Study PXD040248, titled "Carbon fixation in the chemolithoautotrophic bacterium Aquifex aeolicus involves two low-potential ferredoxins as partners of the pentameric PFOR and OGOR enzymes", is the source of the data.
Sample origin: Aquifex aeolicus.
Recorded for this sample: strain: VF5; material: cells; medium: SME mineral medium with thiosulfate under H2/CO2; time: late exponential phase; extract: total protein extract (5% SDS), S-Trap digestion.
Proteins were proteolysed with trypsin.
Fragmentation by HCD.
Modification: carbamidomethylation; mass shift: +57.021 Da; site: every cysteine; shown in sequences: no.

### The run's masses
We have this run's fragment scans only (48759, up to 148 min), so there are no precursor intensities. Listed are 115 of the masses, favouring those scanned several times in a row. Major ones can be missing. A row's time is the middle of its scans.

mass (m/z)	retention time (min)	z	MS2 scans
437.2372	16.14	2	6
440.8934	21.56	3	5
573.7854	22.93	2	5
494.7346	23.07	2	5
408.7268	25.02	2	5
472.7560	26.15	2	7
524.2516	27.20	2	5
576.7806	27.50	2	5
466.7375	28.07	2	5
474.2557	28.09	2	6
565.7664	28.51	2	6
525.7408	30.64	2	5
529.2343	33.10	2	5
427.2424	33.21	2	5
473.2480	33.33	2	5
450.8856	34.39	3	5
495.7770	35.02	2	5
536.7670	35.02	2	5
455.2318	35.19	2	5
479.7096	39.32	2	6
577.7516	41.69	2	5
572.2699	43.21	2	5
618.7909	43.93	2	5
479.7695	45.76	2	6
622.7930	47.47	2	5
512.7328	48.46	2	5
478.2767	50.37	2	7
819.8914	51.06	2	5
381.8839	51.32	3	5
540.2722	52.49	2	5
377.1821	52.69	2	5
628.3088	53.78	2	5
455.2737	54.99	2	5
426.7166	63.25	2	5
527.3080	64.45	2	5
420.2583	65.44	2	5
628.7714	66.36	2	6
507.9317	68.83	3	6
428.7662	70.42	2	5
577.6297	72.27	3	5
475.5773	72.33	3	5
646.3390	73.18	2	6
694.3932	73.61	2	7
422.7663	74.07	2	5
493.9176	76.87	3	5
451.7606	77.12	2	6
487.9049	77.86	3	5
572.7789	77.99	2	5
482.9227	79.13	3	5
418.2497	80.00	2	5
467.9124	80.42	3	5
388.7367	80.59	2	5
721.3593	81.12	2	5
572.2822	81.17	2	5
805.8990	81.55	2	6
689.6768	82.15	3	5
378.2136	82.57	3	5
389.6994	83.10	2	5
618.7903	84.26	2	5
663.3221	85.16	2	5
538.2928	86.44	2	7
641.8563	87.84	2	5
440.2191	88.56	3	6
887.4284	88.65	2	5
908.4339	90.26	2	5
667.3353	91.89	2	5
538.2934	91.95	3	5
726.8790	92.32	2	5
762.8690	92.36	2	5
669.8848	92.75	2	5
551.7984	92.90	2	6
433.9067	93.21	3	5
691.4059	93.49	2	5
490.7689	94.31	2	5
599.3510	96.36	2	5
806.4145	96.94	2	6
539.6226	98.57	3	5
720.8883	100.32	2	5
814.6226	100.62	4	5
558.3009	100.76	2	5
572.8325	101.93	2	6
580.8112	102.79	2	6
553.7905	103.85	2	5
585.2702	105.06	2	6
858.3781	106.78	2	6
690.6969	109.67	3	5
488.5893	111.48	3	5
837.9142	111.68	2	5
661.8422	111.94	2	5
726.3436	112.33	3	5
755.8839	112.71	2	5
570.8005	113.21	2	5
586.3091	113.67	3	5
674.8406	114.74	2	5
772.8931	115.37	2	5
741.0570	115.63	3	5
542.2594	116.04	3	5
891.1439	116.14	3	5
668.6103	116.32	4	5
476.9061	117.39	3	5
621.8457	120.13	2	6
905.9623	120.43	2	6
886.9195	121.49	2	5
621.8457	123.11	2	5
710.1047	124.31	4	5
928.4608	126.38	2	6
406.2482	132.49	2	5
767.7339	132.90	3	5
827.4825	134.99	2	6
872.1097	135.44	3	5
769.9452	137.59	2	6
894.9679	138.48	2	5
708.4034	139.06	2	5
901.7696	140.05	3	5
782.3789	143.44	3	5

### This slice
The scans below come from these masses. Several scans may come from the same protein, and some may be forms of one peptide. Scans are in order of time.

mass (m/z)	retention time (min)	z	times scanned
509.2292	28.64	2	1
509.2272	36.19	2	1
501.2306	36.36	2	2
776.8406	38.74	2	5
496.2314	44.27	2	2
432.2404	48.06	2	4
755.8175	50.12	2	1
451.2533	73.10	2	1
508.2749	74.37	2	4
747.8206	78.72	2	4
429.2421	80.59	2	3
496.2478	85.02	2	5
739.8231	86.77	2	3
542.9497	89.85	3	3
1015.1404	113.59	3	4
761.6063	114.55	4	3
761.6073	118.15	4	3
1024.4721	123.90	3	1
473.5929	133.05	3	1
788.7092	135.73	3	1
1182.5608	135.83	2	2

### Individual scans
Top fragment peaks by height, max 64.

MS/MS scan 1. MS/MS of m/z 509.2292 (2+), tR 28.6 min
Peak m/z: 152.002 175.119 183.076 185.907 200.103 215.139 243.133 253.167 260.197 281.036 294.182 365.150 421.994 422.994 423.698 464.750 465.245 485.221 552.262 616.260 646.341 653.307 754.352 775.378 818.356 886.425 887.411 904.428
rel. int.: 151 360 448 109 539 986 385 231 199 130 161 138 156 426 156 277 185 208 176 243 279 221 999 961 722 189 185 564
Best candidate: AQTTMYM[Oxidation]R [0.90] / AQTTM[Oxidation]YMR [0.05]
These differ only in where the modification sits.
Identified fragments (best match):
| m/z | ion |
|---|---|
| 175.119 | y1 |
| 183.076 | b2-NH3 |
| 200.103 | b2 |
| 485.221 | y3 |
| 552.262 | y4-CH4SO |
| 616.260 | y4 |
| 653.307 | y5-CH4SO |
| 754.352 | y6-CH4SO |
| 818.356 | y6 |

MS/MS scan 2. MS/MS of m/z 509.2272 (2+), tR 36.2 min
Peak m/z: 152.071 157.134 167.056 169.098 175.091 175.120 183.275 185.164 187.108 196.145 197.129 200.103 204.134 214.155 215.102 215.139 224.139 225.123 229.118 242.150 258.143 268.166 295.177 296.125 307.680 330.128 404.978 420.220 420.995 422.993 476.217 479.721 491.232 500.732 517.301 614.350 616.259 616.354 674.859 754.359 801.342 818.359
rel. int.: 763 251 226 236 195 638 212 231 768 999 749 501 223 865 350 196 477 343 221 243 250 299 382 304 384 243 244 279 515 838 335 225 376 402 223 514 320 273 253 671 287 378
Best candidate: AQTTM[Oxidation]YMR [0.50] / AQTTMYM[Oxidation]R [0.40]
These differ only in where the modification sits.
Identified fragments (best match):
| m/z | ion |
|---|---|
| 175.120 | y1 |
| 200.103 | b2 |
| 616.259 | y4 |
| 754.359 | y6-CH4SO |
| 801.342 | y6-NH3 |
| 818.359 | y6 |

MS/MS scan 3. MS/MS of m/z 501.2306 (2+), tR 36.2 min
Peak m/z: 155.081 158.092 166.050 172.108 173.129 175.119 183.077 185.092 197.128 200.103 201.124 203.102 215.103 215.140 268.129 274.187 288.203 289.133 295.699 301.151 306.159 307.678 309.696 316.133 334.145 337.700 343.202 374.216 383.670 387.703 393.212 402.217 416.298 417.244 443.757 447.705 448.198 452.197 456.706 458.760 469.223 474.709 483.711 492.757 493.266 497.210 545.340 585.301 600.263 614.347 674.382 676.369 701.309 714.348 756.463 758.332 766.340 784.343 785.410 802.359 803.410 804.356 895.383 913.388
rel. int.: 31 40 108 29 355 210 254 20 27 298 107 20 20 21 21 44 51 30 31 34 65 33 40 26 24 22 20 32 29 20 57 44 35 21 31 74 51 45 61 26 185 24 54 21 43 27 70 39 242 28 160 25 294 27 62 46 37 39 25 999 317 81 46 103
Relative to scan 1, the neutral mass is about 16.00 Da lighter. The peaks in common include scan 1's b2 and y1. Shifted by that mass: that scan's y3 to 469.223, y4 to 600.263, y6 to 802.359.
Best candidate: AQTTMYMR [0.99]
Identified fragments:
| m/z | ion |
|---|---|
| 158.092 | y1-NH3 |
| 172.108 | a2 |
| 175.119 | y1 |
| 183.077 | b2-NH3 |
| 185.092 | int. TT-H2O |
| 200.103 | b2 |
| 203.102 | int. TT |
| 289.133 | y2-NH3 |
| 301.151 | b3 |
| 306.159 | y2 |
| 316.133 | int. TTM-H2O |
| 334.145 | int. TTM |
| 452.197 | y3-NH3 |
| 456.706 | y7-H2O++ |
| 469.223 | y3 |
| 497.210 | int. TTMY |
| 600.263 | y4 |
| 701.309 | y5 |
| 784.343 | y6-H2O |
| 802.359 | y6 |
| 913.388 | y7-NH3 |

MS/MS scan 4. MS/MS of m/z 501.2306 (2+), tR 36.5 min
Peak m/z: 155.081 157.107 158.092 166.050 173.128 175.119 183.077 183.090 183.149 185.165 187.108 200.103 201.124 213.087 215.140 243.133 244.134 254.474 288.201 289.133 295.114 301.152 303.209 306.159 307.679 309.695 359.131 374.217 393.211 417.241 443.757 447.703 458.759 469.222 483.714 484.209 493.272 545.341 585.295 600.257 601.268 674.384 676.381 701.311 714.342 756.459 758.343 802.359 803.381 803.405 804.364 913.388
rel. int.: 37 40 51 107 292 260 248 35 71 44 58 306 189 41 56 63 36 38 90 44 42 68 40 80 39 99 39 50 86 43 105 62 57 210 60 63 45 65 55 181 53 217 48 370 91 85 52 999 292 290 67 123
The same precursor as scan 3 and at about the same time. Recurring here: that scan's b2, b3, y1, y2, y3, y5 and y6.
Best candidate: AQTTMYMR [0.99]
Identified fragments:
| m/z | ion |
|---|---|
| 157.107 | y1-H2O |
| 158.092 | y1-NH3 |
| 175.119 | y1 |
| 183.077 | b2-NH3 |
| 200.103 | b2 |
| 289.133 | y2-NH3 |
| 295.114 | int. MY |
| 301.152 | b3 |
| 306.159 | y2 |
| 469.222 | y3 |
| 701.311 | y5 |
| 802.359 | y6 |
| 913.388 | y7-NH3 |

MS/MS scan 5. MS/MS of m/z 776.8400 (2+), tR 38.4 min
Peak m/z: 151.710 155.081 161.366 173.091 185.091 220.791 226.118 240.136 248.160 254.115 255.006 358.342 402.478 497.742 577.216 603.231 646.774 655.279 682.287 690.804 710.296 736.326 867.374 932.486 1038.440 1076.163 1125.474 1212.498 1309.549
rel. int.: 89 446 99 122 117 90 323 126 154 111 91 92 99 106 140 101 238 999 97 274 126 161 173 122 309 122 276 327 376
Best candidate: ATAPSSGNMMNQN[Deamidated]TK [0.70] / ATAPSSGNMMN[Deamidated]QNTK [0.20] / ATAPSSGNMMNQ[Deamidated]NTK [0.05]
These differ only in where the modification sits.
Identified fragments (best match):
| m/z | ion |
|---|---|
| 155.081 | b2-H2O |
| 173.091 | b2 |
| 185.091 | int. PS |
| 226.118 | b3-H2O |
| 248.160 | y2 |
| 646.774 | y12-NH3++ |
| 655.279 | y12++ |
| 682.287 | y13-NH3++ |
| 690.804 | y13++ |
| 736.326 | y6 |
| 867.374 | y7 |
| 1038.440 | y9 |
| 1125.474 | y10 |
| 1212.498 | y11 |
| 1309.549 | y12 |

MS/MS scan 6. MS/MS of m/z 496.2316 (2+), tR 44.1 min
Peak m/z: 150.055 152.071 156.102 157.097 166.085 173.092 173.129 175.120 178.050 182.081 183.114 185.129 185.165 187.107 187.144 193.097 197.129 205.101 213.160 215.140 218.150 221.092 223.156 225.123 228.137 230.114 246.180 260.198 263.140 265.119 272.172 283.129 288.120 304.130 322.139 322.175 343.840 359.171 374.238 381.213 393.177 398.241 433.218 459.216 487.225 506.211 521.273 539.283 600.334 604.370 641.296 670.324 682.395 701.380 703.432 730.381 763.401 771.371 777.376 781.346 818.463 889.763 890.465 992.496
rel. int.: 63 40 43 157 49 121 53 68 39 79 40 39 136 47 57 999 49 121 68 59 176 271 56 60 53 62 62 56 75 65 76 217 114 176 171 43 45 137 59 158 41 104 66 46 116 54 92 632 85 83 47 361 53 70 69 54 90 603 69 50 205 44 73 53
Best candidate: GYTMGTYAK [0.99]
Identified fragments:
| m/z | ion |
|---|---|
| 193.097 | a2 |
| 218.150 | y2 |
| 221.092 | b2 |
| 265.119 | int. YT |
| 304.130 | b3-H2O |
| 322.139 | b3 |
| 381.213 | y3 |
| 393.177 | int. GTYA |
| 487.225 | precursor-H2O++ |
| 521.273 | y5-H2O |
| 539.283 | y5 |
| 670.324 | y6 |
| 771.371 | y7 |

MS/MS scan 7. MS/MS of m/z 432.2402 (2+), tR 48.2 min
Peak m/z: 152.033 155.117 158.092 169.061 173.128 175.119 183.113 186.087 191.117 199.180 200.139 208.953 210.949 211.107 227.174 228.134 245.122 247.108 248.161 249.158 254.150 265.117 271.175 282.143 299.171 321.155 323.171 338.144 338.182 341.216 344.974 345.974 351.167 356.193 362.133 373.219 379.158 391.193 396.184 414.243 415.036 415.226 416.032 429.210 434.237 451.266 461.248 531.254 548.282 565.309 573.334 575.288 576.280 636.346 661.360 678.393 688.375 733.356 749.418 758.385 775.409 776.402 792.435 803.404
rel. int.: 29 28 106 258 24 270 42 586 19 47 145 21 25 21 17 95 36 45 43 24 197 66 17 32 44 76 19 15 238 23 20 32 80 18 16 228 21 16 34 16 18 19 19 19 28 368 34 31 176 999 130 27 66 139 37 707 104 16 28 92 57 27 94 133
Best candidate: ANINLYR [0.99]
Identified fragments:
| m/z | ion |
|---|---|
| 158.092 | a2 |
| 169.061 | b2-NH3 |
| 175.119 | y1 |
| 186.087 | b2 |
| 200.139 | int. NI-CO |
| 228.134 | int. NI |
| 271.175 | a3 |
| 282.143 | b3-NH3 |
| 299.171 | b3 |
| 321.155 | y2-NH3 |
| 338.182 | y2 |
| 341.216 | int. INL |
| 396.184 | b4-NH3 |
| 434.237 | y3-NH3 |
| 451.266 | y3 |
| 548.282 | y4-NH3 |
| 565.309 | y4 |
| 678.393 | y5 |
| 775.409 | y6-NH3 |
| 792.435 | y6 |

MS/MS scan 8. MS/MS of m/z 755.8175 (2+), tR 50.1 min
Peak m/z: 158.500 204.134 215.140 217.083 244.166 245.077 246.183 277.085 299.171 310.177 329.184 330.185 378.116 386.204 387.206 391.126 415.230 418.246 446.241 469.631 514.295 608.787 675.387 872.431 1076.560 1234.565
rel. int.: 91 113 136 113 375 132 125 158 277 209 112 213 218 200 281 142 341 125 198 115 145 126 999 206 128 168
Best candidate: M[Oxidation]ENTM[Oxidation]GDWVGNPK [0.99]
Identified fragments:
| m/z | ion |
|---|---|
| 244.166 | y2 |
| 277.085 | b2 |
| 391.126 | b3 |
| 415.230 | y4 |
| 514.295 | y5 |
| 872.431 | y8 |
| 1234.565 | y11 |

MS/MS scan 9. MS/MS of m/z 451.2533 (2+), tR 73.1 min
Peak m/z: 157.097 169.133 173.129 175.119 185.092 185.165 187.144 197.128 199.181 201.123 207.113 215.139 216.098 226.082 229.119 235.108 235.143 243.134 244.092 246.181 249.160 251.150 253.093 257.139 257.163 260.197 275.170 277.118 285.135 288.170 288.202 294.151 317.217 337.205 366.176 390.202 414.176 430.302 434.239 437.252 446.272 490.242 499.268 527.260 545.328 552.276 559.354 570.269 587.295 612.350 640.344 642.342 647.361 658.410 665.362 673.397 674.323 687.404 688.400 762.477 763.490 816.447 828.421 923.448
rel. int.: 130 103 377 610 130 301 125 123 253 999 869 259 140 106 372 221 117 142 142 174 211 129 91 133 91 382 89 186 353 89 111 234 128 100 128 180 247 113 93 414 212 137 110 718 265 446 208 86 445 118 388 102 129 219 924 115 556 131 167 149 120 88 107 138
Best candidate: NELDLGIK [0.85]
Identified fragments:
| m/z | ion |
|---|---|
| 216.098 | a2 |
| 226.082 | b2-H2O |
| 244.092 | b2 |
| 260.197 | y2 |
| 317.217 | y3 |
| 430.302 | y4 |
| 545.328 | y5 |
| 658.410 | y6 |

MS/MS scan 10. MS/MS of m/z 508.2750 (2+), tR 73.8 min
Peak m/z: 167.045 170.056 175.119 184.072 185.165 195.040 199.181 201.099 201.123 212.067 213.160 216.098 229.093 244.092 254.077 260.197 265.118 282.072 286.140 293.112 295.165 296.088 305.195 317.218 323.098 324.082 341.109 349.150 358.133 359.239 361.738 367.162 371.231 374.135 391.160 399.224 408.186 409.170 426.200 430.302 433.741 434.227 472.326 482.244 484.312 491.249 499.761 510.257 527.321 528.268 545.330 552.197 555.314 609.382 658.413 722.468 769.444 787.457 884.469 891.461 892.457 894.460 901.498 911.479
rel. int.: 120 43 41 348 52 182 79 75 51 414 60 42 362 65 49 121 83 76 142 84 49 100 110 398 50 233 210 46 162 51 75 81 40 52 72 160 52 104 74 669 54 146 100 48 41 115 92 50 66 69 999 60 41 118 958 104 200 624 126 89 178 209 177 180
Compared with scan 9, the neutral mass is about 114.04 Da heavier. The peaks in common include that scan's y2, y3, y4, y5 and y6. Shifted by that mass: scan 9's b2 to 358.133 (b3 here).
Best candidate: NNELDLGIK [0.99]
Identified fragments:
| m/z | ion |
|---|---|
| 201.099 | a2 |
| 212.067 | b2-NH3 |
| 216.098 | int. NE-CO |
| 229.093 | b2 |
| 244.092 | int. NE |
| 260.197 | y2 |
| 286.140 | int. DLG |
| 317.218 | y3 |
| 341.109 | b3-NH3 |
| 358.133 | b3 |
| 399.224 | int. LDLG |
| 430.302 | y4 |
| 499.761 | precursor-NH3++ |
| 527.321 | y5-H2O |
| 545.330 | y5 |
| 658.413 | y6 |
| 769.444 | y7-H2O |
| 787.457 | y7 |
| 884.469 | y8-NH3 |
| 901.498 | y8 |

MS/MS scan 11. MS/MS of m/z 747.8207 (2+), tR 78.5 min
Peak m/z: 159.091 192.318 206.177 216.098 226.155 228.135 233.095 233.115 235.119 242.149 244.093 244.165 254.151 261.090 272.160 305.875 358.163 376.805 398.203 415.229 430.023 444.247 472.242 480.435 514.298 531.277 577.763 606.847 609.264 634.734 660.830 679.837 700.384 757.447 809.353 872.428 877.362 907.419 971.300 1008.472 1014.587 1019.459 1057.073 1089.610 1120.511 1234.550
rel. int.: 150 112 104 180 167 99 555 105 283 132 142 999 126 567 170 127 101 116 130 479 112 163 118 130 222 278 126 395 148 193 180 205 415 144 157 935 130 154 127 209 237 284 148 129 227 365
Against scan 8, this peptide measures about 15.99 Da lighter. The peaks in common include scan 8's y2, y4, y5, y8 and y11. Shifted by that mass: scan 8's b2 to 261.090.
Best candidate: MENTM[Oxidation]GDWVGNPK [0.99]
Identified fragments:
| m/z | ion |
|---|---|
| 159.091 | immonium W |
| 216.098 | int. NT |
| 226.155 | y2-H2O |
| 233.095 | a2 |
| 244.093 | int. EN |
| 244.165 | y2 |
| 261.090 | b2 |
| 398.203 | y4-NH3 |
| 415.229 | y4 |
| 514.298 | y5 |
| 609.264 | y11-NH3++ |
| 700.384 | y6 |
| 872.428 | y8 |
| 1019.459 | y9 |
| 1120.511 | y10 |
| 1234.550 | y11 |

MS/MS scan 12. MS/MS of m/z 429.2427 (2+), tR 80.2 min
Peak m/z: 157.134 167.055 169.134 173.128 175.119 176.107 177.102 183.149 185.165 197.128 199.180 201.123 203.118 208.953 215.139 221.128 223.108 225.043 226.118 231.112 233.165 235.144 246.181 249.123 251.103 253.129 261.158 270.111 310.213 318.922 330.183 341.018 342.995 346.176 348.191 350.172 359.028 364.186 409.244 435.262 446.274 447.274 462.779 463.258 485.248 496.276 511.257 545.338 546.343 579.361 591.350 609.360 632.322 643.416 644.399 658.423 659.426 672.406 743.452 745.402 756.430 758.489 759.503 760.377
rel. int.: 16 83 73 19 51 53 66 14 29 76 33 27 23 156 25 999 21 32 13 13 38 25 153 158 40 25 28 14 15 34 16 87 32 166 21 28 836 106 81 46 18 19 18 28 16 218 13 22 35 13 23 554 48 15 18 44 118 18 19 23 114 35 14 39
Best candidate: TFLSYVK [0.99]
Identified fragments:
| m/z | ion |
|---|---|
| 173.128 | int. LS-CO |
| 201.123 | int. LS |
| 221.128 | a2 |
| 223.108 | int. SY-CO |
| 231.112 | b2-H2O |
| 233.165 | int. FL-CO |
| 246.181 | y2 |
| 249.123 | b2 |
| 251.103 | int. SY |
| 261.158 | int. FL |
| 330.183 | int. FLS-H2O |
| 346.176 | int. LSY-H2O |
| 348.191 | int. FLS |
| 350.172 | int. SYV |
| 364.186 | int. LSY |
| 409.244 | y3 |
| 463.258 | int. LSYV |
| 496.276 | y4 |
| 511.257 | int. FLSY |
| 591.350 | y5-H2O |
| 609.360 | y5 |
| 756.430 | y6 |

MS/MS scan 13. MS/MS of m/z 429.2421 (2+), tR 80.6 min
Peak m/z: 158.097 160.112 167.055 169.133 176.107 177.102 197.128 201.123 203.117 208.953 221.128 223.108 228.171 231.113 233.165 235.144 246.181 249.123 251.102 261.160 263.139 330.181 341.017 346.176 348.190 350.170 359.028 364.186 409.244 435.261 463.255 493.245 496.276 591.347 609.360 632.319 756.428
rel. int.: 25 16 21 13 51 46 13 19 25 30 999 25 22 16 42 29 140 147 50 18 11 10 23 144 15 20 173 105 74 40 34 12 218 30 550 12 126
The same precursor as scan 12 and at about the same time. Recurring here: scan 12's b2, y2, y3, y4, y5 and y6.
Best candidate: TFLSYVK [0.99]
Identified fragments:
| m/z | ion |
|---|---|
| 201.123 | int. LS |
| 221.128 | a2 |
| 223.108 | int. SY-CO |
| 228.171 | y2-H2O |
| 231.113 | b2-H2O |
| 233.165 | int. FL-CO |
| 235.144 | int. YV-CO |
| 246.181 | y2 |
| 249.123 | b2 |
| 251.102 | int. SY |
| 261.160 | int. FL |
| 263.139 | int. YV |
| 330.181 | int. FLS-H2O |
| 346.176 | int. LSY-H2O |
| 348.190 | int. FLS |
| 350.170 | int. SYV |
| 364.186 | int. LSY |
| 409.244 | y3 |
| 463.255 | int. LSYV |
| 496.276 | y4 |
| 591.347 | y5-H2O |
| 609.360 | y5 |
| 756.428 | y6 |

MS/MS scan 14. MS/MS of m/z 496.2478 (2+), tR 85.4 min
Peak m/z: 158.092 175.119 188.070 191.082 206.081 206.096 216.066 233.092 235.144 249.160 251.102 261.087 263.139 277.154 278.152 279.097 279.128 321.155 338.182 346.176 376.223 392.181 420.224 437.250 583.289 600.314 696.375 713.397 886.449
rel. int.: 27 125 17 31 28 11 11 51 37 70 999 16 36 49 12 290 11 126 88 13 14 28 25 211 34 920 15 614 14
Best candidate: DYIYVYR [0.99]
Identified fragments:
| m/z | ion |
|---|---|
| 158.092 | y1-NH3 |
| 175.119 | y1 |
| 235.144 | int. YV-CO |
| 249.160 | int. YI-CO |
| 251.102 | a2 |
| 261.087 | b2-H2O |
| 263.139 | int. YV |
| 277.154 | int. YI |
| 279.097 | b2 |
| 321.155 | y2-NH3 |
| 338.182 | y2 |
| 376.223 | int. IYV |
| 392.181 | b3 |
| 420.224 | y3-NH3 |
| 437.250 | y3 |
| 583.289 | y4-NH3 |
| 600.314 | y4 |
| 696.375 | y5-NH3 |
| 713.397 | y5 |

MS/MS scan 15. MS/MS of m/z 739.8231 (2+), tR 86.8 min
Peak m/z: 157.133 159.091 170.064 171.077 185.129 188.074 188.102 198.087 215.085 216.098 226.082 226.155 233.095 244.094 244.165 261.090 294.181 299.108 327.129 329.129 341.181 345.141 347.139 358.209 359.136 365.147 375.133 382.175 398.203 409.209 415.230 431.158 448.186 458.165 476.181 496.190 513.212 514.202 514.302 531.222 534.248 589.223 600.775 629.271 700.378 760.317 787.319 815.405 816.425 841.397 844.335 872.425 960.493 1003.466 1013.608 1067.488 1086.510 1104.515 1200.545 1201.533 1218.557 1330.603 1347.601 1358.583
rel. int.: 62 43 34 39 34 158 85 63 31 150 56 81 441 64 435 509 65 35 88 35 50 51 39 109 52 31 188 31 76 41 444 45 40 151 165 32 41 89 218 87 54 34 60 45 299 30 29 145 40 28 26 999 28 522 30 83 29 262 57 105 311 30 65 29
Compared with scan 11, this peptide measures about 16.00 Da lighter. Recurring here: scan 11's b2, y2, y4, y5, y6 and y8. Moved by the same mass: scan 11's y9 to 1003.466, y10 to 1104.515, y11 to 1218.557.
Best candidate: MENTMGDWVGNPK [0.99]
Identified fragments:
| m/z | ion |
|---|---|
| 159.091 | immonium W |
| 188.102 | int. NT-CO |
| 198.087 | int. NT-H2O |
| 216.098 | int. NT |
| 226.082 | int. EN-H2O |
| 226.155 | y2-H2O |
| 233.095 | a2 |
| 244.094 | int. EN |
| 244.165 | y2 |
| 261.090 | b2 |
| 327.129 | int. ENT-H2O |
| 341.181 | y3-NH3 |
| 345.141 | int. ENT |
| 347.139 | a3 |
| 358.209 | y3 |
| 359.136 | int. GDW |
| 375.133 | b3 |
| 398.203 | y4-NH3 |
| 415.230 | y4 |
| 448.186 | a4 |
| 458.165 | b4-H2O |
| 476.181 | b4 |
| 514.302 | y5 |
| 600.775 | y11-H2O++ |
| 700.378 | y6 |
| 815.405 | y7 |
| 872.425 | y8 |
| 1003.466 | y9 |
| 1086.510 | y10-H2O |
| 1104.515 | y10 |
| 1200.545 | y11-H2O |
| 1201.533 | y11-NH3 |
| 1218.557 | y11 |
| 1347.601 | y12 |

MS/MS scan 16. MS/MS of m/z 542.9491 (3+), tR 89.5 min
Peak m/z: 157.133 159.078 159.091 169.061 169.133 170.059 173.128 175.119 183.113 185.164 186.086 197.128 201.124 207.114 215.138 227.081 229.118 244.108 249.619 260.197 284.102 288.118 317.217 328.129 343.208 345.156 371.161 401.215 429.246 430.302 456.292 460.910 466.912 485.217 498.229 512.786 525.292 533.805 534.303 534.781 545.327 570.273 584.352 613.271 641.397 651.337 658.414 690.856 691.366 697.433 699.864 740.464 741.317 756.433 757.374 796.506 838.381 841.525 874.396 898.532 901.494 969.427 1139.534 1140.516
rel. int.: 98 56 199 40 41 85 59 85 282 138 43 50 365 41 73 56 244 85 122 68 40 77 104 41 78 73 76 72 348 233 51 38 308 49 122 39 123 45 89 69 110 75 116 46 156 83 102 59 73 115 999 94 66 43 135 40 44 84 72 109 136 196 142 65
Relative to scan 10, this peptide measures about 611.29 Da heavier. The peaks in common include scan 10's y2, y3, y4, y5, y6 and y8. Moved by the same mass: scan 10's b3 to 969.427 (b8 here).
Best candidate: LDPERN[Deamidated]NELDLGIK [0.70] / LDPERNN[Deamidated]ELDLGIK [0.25]
These differ only in where the modification sits.
Identified fragments (best match):
| m/z | ion |
|---|---|
| 201.124 | a2 |
| 229.118 | b2 |
| 260.197 | y2 |
| 317.217 | y3 |
| 430.302 | y4 |
| 466.912 | y12+++ |
| 485.217 | b8++ |
| 498.229 | int. DPER |
| 545.327 | y5 |
| 651.337 | y11++ |
| 658.414 | y6 |
| 690.856 | y12-H2O++ |
| 699.864 | y12++ |
| 741.317 | int. PERN[Deamidated]NE |
| 757.374 | y13++ |
| 901.494 | y8 |
| 969.427 | b8 |

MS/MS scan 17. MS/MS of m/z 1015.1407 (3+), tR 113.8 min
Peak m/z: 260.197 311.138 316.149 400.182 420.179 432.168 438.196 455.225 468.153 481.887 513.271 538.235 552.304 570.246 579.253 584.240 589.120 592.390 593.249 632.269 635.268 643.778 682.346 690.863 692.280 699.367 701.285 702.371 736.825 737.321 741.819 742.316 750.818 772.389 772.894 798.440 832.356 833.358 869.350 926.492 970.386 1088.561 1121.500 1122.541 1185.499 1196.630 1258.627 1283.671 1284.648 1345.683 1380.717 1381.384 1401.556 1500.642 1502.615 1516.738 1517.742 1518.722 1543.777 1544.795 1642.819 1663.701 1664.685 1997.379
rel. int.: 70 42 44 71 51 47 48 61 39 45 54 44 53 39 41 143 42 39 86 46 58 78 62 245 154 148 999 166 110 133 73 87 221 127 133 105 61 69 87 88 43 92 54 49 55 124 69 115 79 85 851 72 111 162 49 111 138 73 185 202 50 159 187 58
Best candidate: HYHNTTDTSQTDVYPSGNVQVFYELK [0.99]
Identified fragments:
| m/z | ion |
|---|---|
| 260.197 | y2 |
| 311.138 | int. FY |
| 316.149 | int. TDV |
| 420.179 | b3-H2O |
| 438.196 | b3 |
| 455.225 | int. PSGNV |
| 552.304 | y4 |
| 584.240 | b10-H2O++ |
| 593.249 | b10++ |
| 635.268 | b5-H2O |
| 643.778 | b11++ |
| 682.346 | y5-NH3 |
| 690.863 | y12++ |
| 692.280 | b12-H2O++ |
| 699.367 | y5 |
| 701.285 | b12++ |
| 741.819 | b13-H2O++ |
| 742.316 | b13-NH3++ |
| 750.818 | b13++ |
| 772.389 | y13++ |
| 772.894 | y13++ isotope |
| 798.440 | y6 |
| 832.356 | b14++ |
| 869.350 | b7 |
| 926.492 | y7 |
| 970.386 | b8 |
| 1185.499 | b10 |
| 1196.630 | y10 |
| 1283.671 | y11 |
| 1380.717 | y12 |
| 1401.556 | b12 |
| 1500.642 | b13 |
| 1543.777 | y13 |
| 1642.819 | y14 |
| 1663.701 | b14 |

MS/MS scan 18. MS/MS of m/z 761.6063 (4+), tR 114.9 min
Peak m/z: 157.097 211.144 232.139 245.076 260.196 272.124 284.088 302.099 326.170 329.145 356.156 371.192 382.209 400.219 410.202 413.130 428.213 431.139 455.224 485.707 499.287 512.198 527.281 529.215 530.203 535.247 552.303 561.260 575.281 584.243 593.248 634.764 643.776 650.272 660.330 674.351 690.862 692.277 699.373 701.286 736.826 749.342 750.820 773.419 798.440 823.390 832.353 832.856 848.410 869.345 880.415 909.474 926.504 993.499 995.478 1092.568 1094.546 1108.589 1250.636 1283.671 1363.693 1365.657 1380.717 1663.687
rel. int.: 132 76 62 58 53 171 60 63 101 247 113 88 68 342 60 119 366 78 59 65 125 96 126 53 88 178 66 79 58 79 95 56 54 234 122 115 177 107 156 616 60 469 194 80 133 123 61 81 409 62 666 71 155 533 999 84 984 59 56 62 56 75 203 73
The same neutral mass as scan 17, in a different charge state. The peaks in common include scan 17's y2, y4, y5, y6, y7, y11, y12 and y12++.
Best candidate: HYHNTTDTSQTDVYPSGNVQVFYELK [0.99]
Identified fragments:
| m/z | ion |
|---|---|
| 260.196 | y2 |
| 356.156 | int. PSGN |
| 455.224 | int. PSGNV |
| 485.707 | b8++ |
| 529.215 | b9++ |
| 552.303 | y4 |
| 584.243 | b10-H2O++ |
| 593.248 | b10++ |
| 634.764 | b11-H2O++ |
| 643.776 | b11++ |
| 690.862 | y12++ |
| 692.277 | b12-H2O++ |
| 699.373 | y5 |
| 701.286 | b12++ |
| 749.342 | b20+++ |
| 750.820 | b13++ |
| 798.440 | y6 |
| 832.353 | b14++ |
| 832.856 | b14++ isotope |
| 869.345 | b7 |
| 909.474 | y7-NH3 |
| 926.504 | y7 |
| 1283.671 | y11 |
| 1363.693 | y12-NH3 |
| 1380.717 | y12 |
| 1663.687 | b14 |

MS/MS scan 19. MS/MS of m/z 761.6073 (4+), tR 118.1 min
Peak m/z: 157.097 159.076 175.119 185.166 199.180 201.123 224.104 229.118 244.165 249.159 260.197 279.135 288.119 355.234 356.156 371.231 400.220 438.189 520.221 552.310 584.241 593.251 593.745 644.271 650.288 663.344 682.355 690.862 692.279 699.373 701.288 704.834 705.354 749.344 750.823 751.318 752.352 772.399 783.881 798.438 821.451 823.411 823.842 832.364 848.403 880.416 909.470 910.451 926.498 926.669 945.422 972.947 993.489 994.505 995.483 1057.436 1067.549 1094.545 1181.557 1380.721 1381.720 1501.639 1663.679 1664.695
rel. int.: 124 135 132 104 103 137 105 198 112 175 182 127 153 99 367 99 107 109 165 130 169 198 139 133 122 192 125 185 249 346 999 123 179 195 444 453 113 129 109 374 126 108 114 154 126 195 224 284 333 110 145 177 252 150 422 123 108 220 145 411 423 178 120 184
Same neutral mass as scan 17, in a different charge state, but 4 min later. Shared peaks include scan 17's y2, y4, y5, y6, y7, y12, y12++ and y13++.
Best candidate: HYHNTTDTSQTDVYPSGNVQVFYELK [0.90]
Identified fragments:
| m/z | ion |
|---|---|
| 260.197 | y2 |
| 356.156 | int. PSGN |
| 371.231 | y3-H2O |
| 438.189 | b3 |
| 520.221 | b9-H2O++ |
| 552.310 | y4 |
| 584.241 | b10-H2O++ |
| 593.251 | b10++ |
| 682.355 | y5-NH3 |
| 690.862 | y12++ |
| 692.279 | b12-H2O++ |
| 699.373 | y5 |
| 701.288 | b12++ |
| 750.823 | b13++ |
| 751.318 | b13++ isotope |
| 772.399 | y13++ |
| 798.438 | y6 |
| 823.842 | b14-NH3++ |
| 832.364 | b14++ |
| 909.470 | y7-NH3 |
| 926.498 | y7 |
| 1057.436 | b9 |
| 1380.721 | y12 |
| 1381.720 | y12 isotope |

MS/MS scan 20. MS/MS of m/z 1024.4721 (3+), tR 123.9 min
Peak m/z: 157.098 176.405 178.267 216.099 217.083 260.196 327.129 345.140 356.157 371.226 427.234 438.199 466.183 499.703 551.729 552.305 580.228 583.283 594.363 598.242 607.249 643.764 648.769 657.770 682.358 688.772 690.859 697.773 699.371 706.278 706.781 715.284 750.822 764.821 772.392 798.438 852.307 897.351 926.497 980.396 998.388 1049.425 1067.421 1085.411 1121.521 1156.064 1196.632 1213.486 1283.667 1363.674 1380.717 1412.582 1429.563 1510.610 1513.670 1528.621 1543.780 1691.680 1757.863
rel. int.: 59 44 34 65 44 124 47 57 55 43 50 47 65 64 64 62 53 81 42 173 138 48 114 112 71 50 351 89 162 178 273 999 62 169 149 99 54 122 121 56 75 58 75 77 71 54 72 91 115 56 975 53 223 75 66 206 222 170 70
Against scan 17, this peptide measures about 27.99 Da heavier. Recurring here: that scan's y6, y7, y10, y11, y12, y12++, y13 and y13++. Moved by the same mass, divided by the ion's charge: that scan's b3 to 466.183, b7 to 897.351, b8 to 998.388, b10 to 1213.486, b10++ to 607.249.
Best candidate: [Formyl]-HYHNTTDTSQTDVYPSGNVQVFYELK [0.90]
Identified fragments:
| m/z | ion |
|---|---|
| 216.099 | int. NT |
| 217.083 | int. TD |
| 260.196 | y2 |
| 327.129 | int. QTD-H2O |
| 345.140 | int. QTD |
| 356.157 | int. PSGN |
| 371.226 | y3-H2O |
| 466.183 | b3 |
| 499.703 | b8++ |
| 552.305 | y4 |
| 580.228 | b4 |
| 583.283 | int. PSGNVQ |
| 598.242 | b10-H2O++ |
| 607.249 | b10++ |
| 648.769 | b11-H2O++ |
| 657.770 | b11++ |
| 690.859 | y12++ |
| 699.371 | y5 |
| 706.278 | b12-H2O++ |
| 706.781 | b12-NH3++ |
| 715.284 | b12++ |
| 764.821 | b13++ |
| 772.392 | y13++ |
| 798.438 | y6 |
| 897.351 | b7 |
| 926.497 | y7 |
| 980.396 | b8-H2O |
| 998.388 | b8 |
| 1067.421 | b9-H2O |
| 1085.411 | b9 |
| 1196.632 | y10 |
| 1213.486 | b10 |
| 1283.667 | y11 |
| 1363.674 | y12-NH3 |
| 1380.717 | y12 |
| 1429.563 | b12 |
| 1510.610 | b13-H2O |
| 1528.621 | b13 |
| 1543.780 | y13 |
| 1691.680 | b14 |
| 1757.863 | y15 |

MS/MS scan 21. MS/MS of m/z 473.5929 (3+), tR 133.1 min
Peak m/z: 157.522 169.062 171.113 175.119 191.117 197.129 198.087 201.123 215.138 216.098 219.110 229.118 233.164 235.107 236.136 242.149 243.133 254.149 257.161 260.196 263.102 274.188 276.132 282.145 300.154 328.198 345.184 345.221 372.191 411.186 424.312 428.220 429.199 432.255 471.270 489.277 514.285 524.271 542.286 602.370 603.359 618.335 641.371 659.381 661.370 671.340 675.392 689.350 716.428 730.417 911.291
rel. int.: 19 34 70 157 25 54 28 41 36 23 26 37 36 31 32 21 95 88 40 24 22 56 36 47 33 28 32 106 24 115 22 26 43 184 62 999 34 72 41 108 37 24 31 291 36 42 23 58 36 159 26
Best candidate: EGIELFAGLGSAVR [0.99]
Identified fragments:
| m/z | ion |
|---|---|
| 169.062 | b2-H2O |
| 171.113 | int. GI |
| 175.119 | y1 |
| 198.087 | int. GSA-H2O |
| 215.138 | int. IE-CO |
| 216.098 | int. GSA |
| 236.136 | y5-H2O++ |
| 242.149 | int. AGL |
| 243.133 | int. IE |
| 257.161 | y2-NH3 |
| 274.188 | y2 |
| 276.132 | int. FAG |
| 282.145 | b3-H2O |
| 300.154 | b3 |
| 328.198 | y3-NH3 |
| 345.221 | y3 |
| 411.186 | b4-H2O |
| 429.199 | b4 |
| 432.255 | y4 |
| 471.270 | y5-H2O |
| 489.277 | y5 |
| 514.285 | a5 |
| 524.271 | b5-H2O |
| 542.286 | b5 |
| 602.370 | y6 |
| 641.371 | y7-H2O |
| 659.381 | y7 |
| 671.340 | b6-H2O |
| 689.350 | b6 |
| 730.417 | y8 |

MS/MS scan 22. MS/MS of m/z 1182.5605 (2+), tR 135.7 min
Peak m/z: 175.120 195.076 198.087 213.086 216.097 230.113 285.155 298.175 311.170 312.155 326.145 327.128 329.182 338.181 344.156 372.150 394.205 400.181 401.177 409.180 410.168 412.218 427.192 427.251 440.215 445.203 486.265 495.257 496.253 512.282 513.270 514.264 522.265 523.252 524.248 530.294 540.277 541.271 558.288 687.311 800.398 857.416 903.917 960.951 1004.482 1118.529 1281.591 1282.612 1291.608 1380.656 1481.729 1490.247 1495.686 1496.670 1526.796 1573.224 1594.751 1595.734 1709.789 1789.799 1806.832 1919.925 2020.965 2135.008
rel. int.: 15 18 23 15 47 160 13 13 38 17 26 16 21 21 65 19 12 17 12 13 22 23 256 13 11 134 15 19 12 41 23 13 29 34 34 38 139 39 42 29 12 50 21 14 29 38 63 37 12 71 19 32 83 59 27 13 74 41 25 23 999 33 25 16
Best candidate: TQNTIPDVDVYNFGLYGEYR [0.99]
Identified fragments:
| m/z | ion |
|---|---|
| 175.120 | y1 |
| 198.087 | int. NT-H2O |
| 213.086 | b2-NH3 |
| 216.097 | int. NT |
| 230.113 | b2 |
| 311.170 | int. NTI-H2O |
| 312.155 | int. PDV |
| 326.145 | b3-H2O |
| 327.128 | b3-NH3 |
| 329.182 | int. NTI |
| 338.181 | y2 |
| 344.156 | b3 |
| 427.192 | b4-H2O |
| 445.203 | b4 |
| 524.248 | y4 |
| 530.294 | a5 |
| 540.277 | b5-H2O |
| 558.288 | b5 |
| 687.311 | y5 |
| 800.398 | y6 |
| 857.416 | y7 |
| 903.917 | y15++ |
| 1004.482 | y8 |
| 1118.529 | y9 |
| 1281.591 | y10 |
| 1380.656 | y11 |
| 1495.686 | y12 |
| 1594.751 | y13 |
| 1709.789 | y14 |
| 1789.799 | y15-NH3 |
| 1806.832 | y15 |
| 1919.925 | y16 |
| 2020.965 | y17 |
| 2135.008 | y18 |

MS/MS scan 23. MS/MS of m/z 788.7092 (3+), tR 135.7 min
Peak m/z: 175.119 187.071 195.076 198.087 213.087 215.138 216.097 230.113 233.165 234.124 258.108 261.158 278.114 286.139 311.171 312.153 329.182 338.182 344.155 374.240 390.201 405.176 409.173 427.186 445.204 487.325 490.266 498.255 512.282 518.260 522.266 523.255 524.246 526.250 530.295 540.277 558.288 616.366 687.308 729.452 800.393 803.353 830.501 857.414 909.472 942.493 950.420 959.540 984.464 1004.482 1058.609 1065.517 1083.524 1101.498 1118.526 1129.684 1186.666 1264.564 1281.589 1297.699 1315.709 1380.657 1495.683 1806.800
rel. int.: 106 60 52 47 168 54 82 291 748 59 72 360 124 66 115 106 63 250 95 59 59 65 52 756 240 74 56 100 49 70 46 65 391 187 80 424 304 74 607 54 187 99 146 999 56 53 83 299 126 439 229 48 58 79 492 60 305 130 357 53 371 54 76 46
Same neutral mass as scan 22, at another charge and at about the same time. Shared peaks include scan 22's y5, y6, y7, y8, y9, y10, y11 and y12.
Best candidate: TQNTIPDVDVYNFGLYGEYR [0.99]
Identified fragments:
| m/z | ion |
|---|---|
| 175.119 | y1 |
| 187.071 | int. GE |
| 198.087 | int. NT-H2O |
| 213.087 | b2-NH3 |
| 215.138 | int. TI |
| 216.097 | int. NT |
| 230.113 | b2 |
| 278.114 | int. YN |
| 311.171 | int. NTI-H2O |
| 312.153 | int. PDV |
| 329.182 | int. NTI |
| 338.182 | y2 |
| 344.155 | b3 |
| 445.204 | b4 |
| 524.246 | y4 |
| 526.250 | int. PDVDV |
| 530.295 | a5 |
| 540.277 | b5-H2O |
| 558.288 | b5 |
| 687.308 | y5 |
| 800.393 | y6 |
| 857.414 | y7 |
| 984.464 | b9 |
| 1004.482 | y8 |
| 1065.517 | b10-H2O |
| 1083.524 | b10 |
| 1101.498 | y9-NH3 |
| 1118.526 | y9 |
| 1264.564 | y10-NH3 |
| 1281.589 | y10 |
| 1380.657 | y11 |
| 1495.683 | y12 |
Apparently also in the isolation window: FIEGAVETLELLNK, 2+, precursor 788.43. Ions: b2 261.158, y3 374.240, b3 390.201, y4 487.325, b5 518.260, y5 616.366, y6 729.452, y7 830.501, y8 959.540, y9 1058.609, y11 1186.666, b12 1315.709

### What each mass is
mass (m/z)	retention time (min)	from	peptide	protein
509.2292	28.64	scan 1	AQTTMYM[Oxidation]R (site uncertain)	oprC
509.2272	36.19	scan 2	AQTTM[Oxidation]YMR (site uncertain)	oprC
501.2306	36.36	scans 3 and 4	AQTTMYMR	oprC
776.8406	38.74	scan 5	ATAPSSGNMMNQN[Deamidated]TK (site uncertain)	oprC
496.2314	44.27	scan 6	GYTMGTYAK	oprC
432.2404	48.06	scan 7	ANINLYR	oprC
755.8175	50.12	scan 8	M[Oxidation]ENTM[Oxidation]GDWVGNPK	oprC
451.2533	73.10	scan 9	NELDLGIK	oprC
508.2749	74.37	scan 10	NNELDLGIK	oprC
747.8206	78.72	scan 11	MENTM[Oxidation]GDWVGNPK	oprC
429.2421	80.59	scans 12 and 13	TFLSYVK	oprC
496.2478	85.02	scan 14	DYIYVYR	oprC
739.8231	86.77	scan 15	MENTMGDWVGNPK	oprC
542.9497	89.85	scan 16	LDPERN[Deamidated]NELDLGIK (site uncertain)	oprC
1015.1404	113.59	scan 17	HYHNTTDTSQTDVYPSGNVQVFYELK	oprC
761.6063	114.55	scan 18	HYHNTTDTSQTDVYPSGNVQVFYELK	oprC
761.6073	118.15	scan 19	HYHNTTDTSQTDVYPSGNVQVFYELK	oprC
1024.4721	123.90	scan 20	[Formyl]-HYHNTTDTSQTDVYPSGNVQVFYELK	oprC
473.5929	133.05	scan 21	EGIELFAGLGSAVR	oprC
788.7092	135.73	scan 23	TQNTIPDVDVYNFGLYGEYR	oprC
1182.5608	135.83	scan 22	TQNTIPDVDVYNFGLYGEYR	oprC

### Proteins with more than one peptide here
- Scans 1, 2, 3, 4, 5, 6, 7, 8, 9, 10, 11, 12, 13, 14, 15, 16, 17, 18, 19, 20, 21, 22 and 23: 13 peptides of Outer membrane protein c (oprC, O66812). These scans cover residues 296-304, 332-339, 346-365, 392-438, 455-481 and 493-521 of its 680 residues.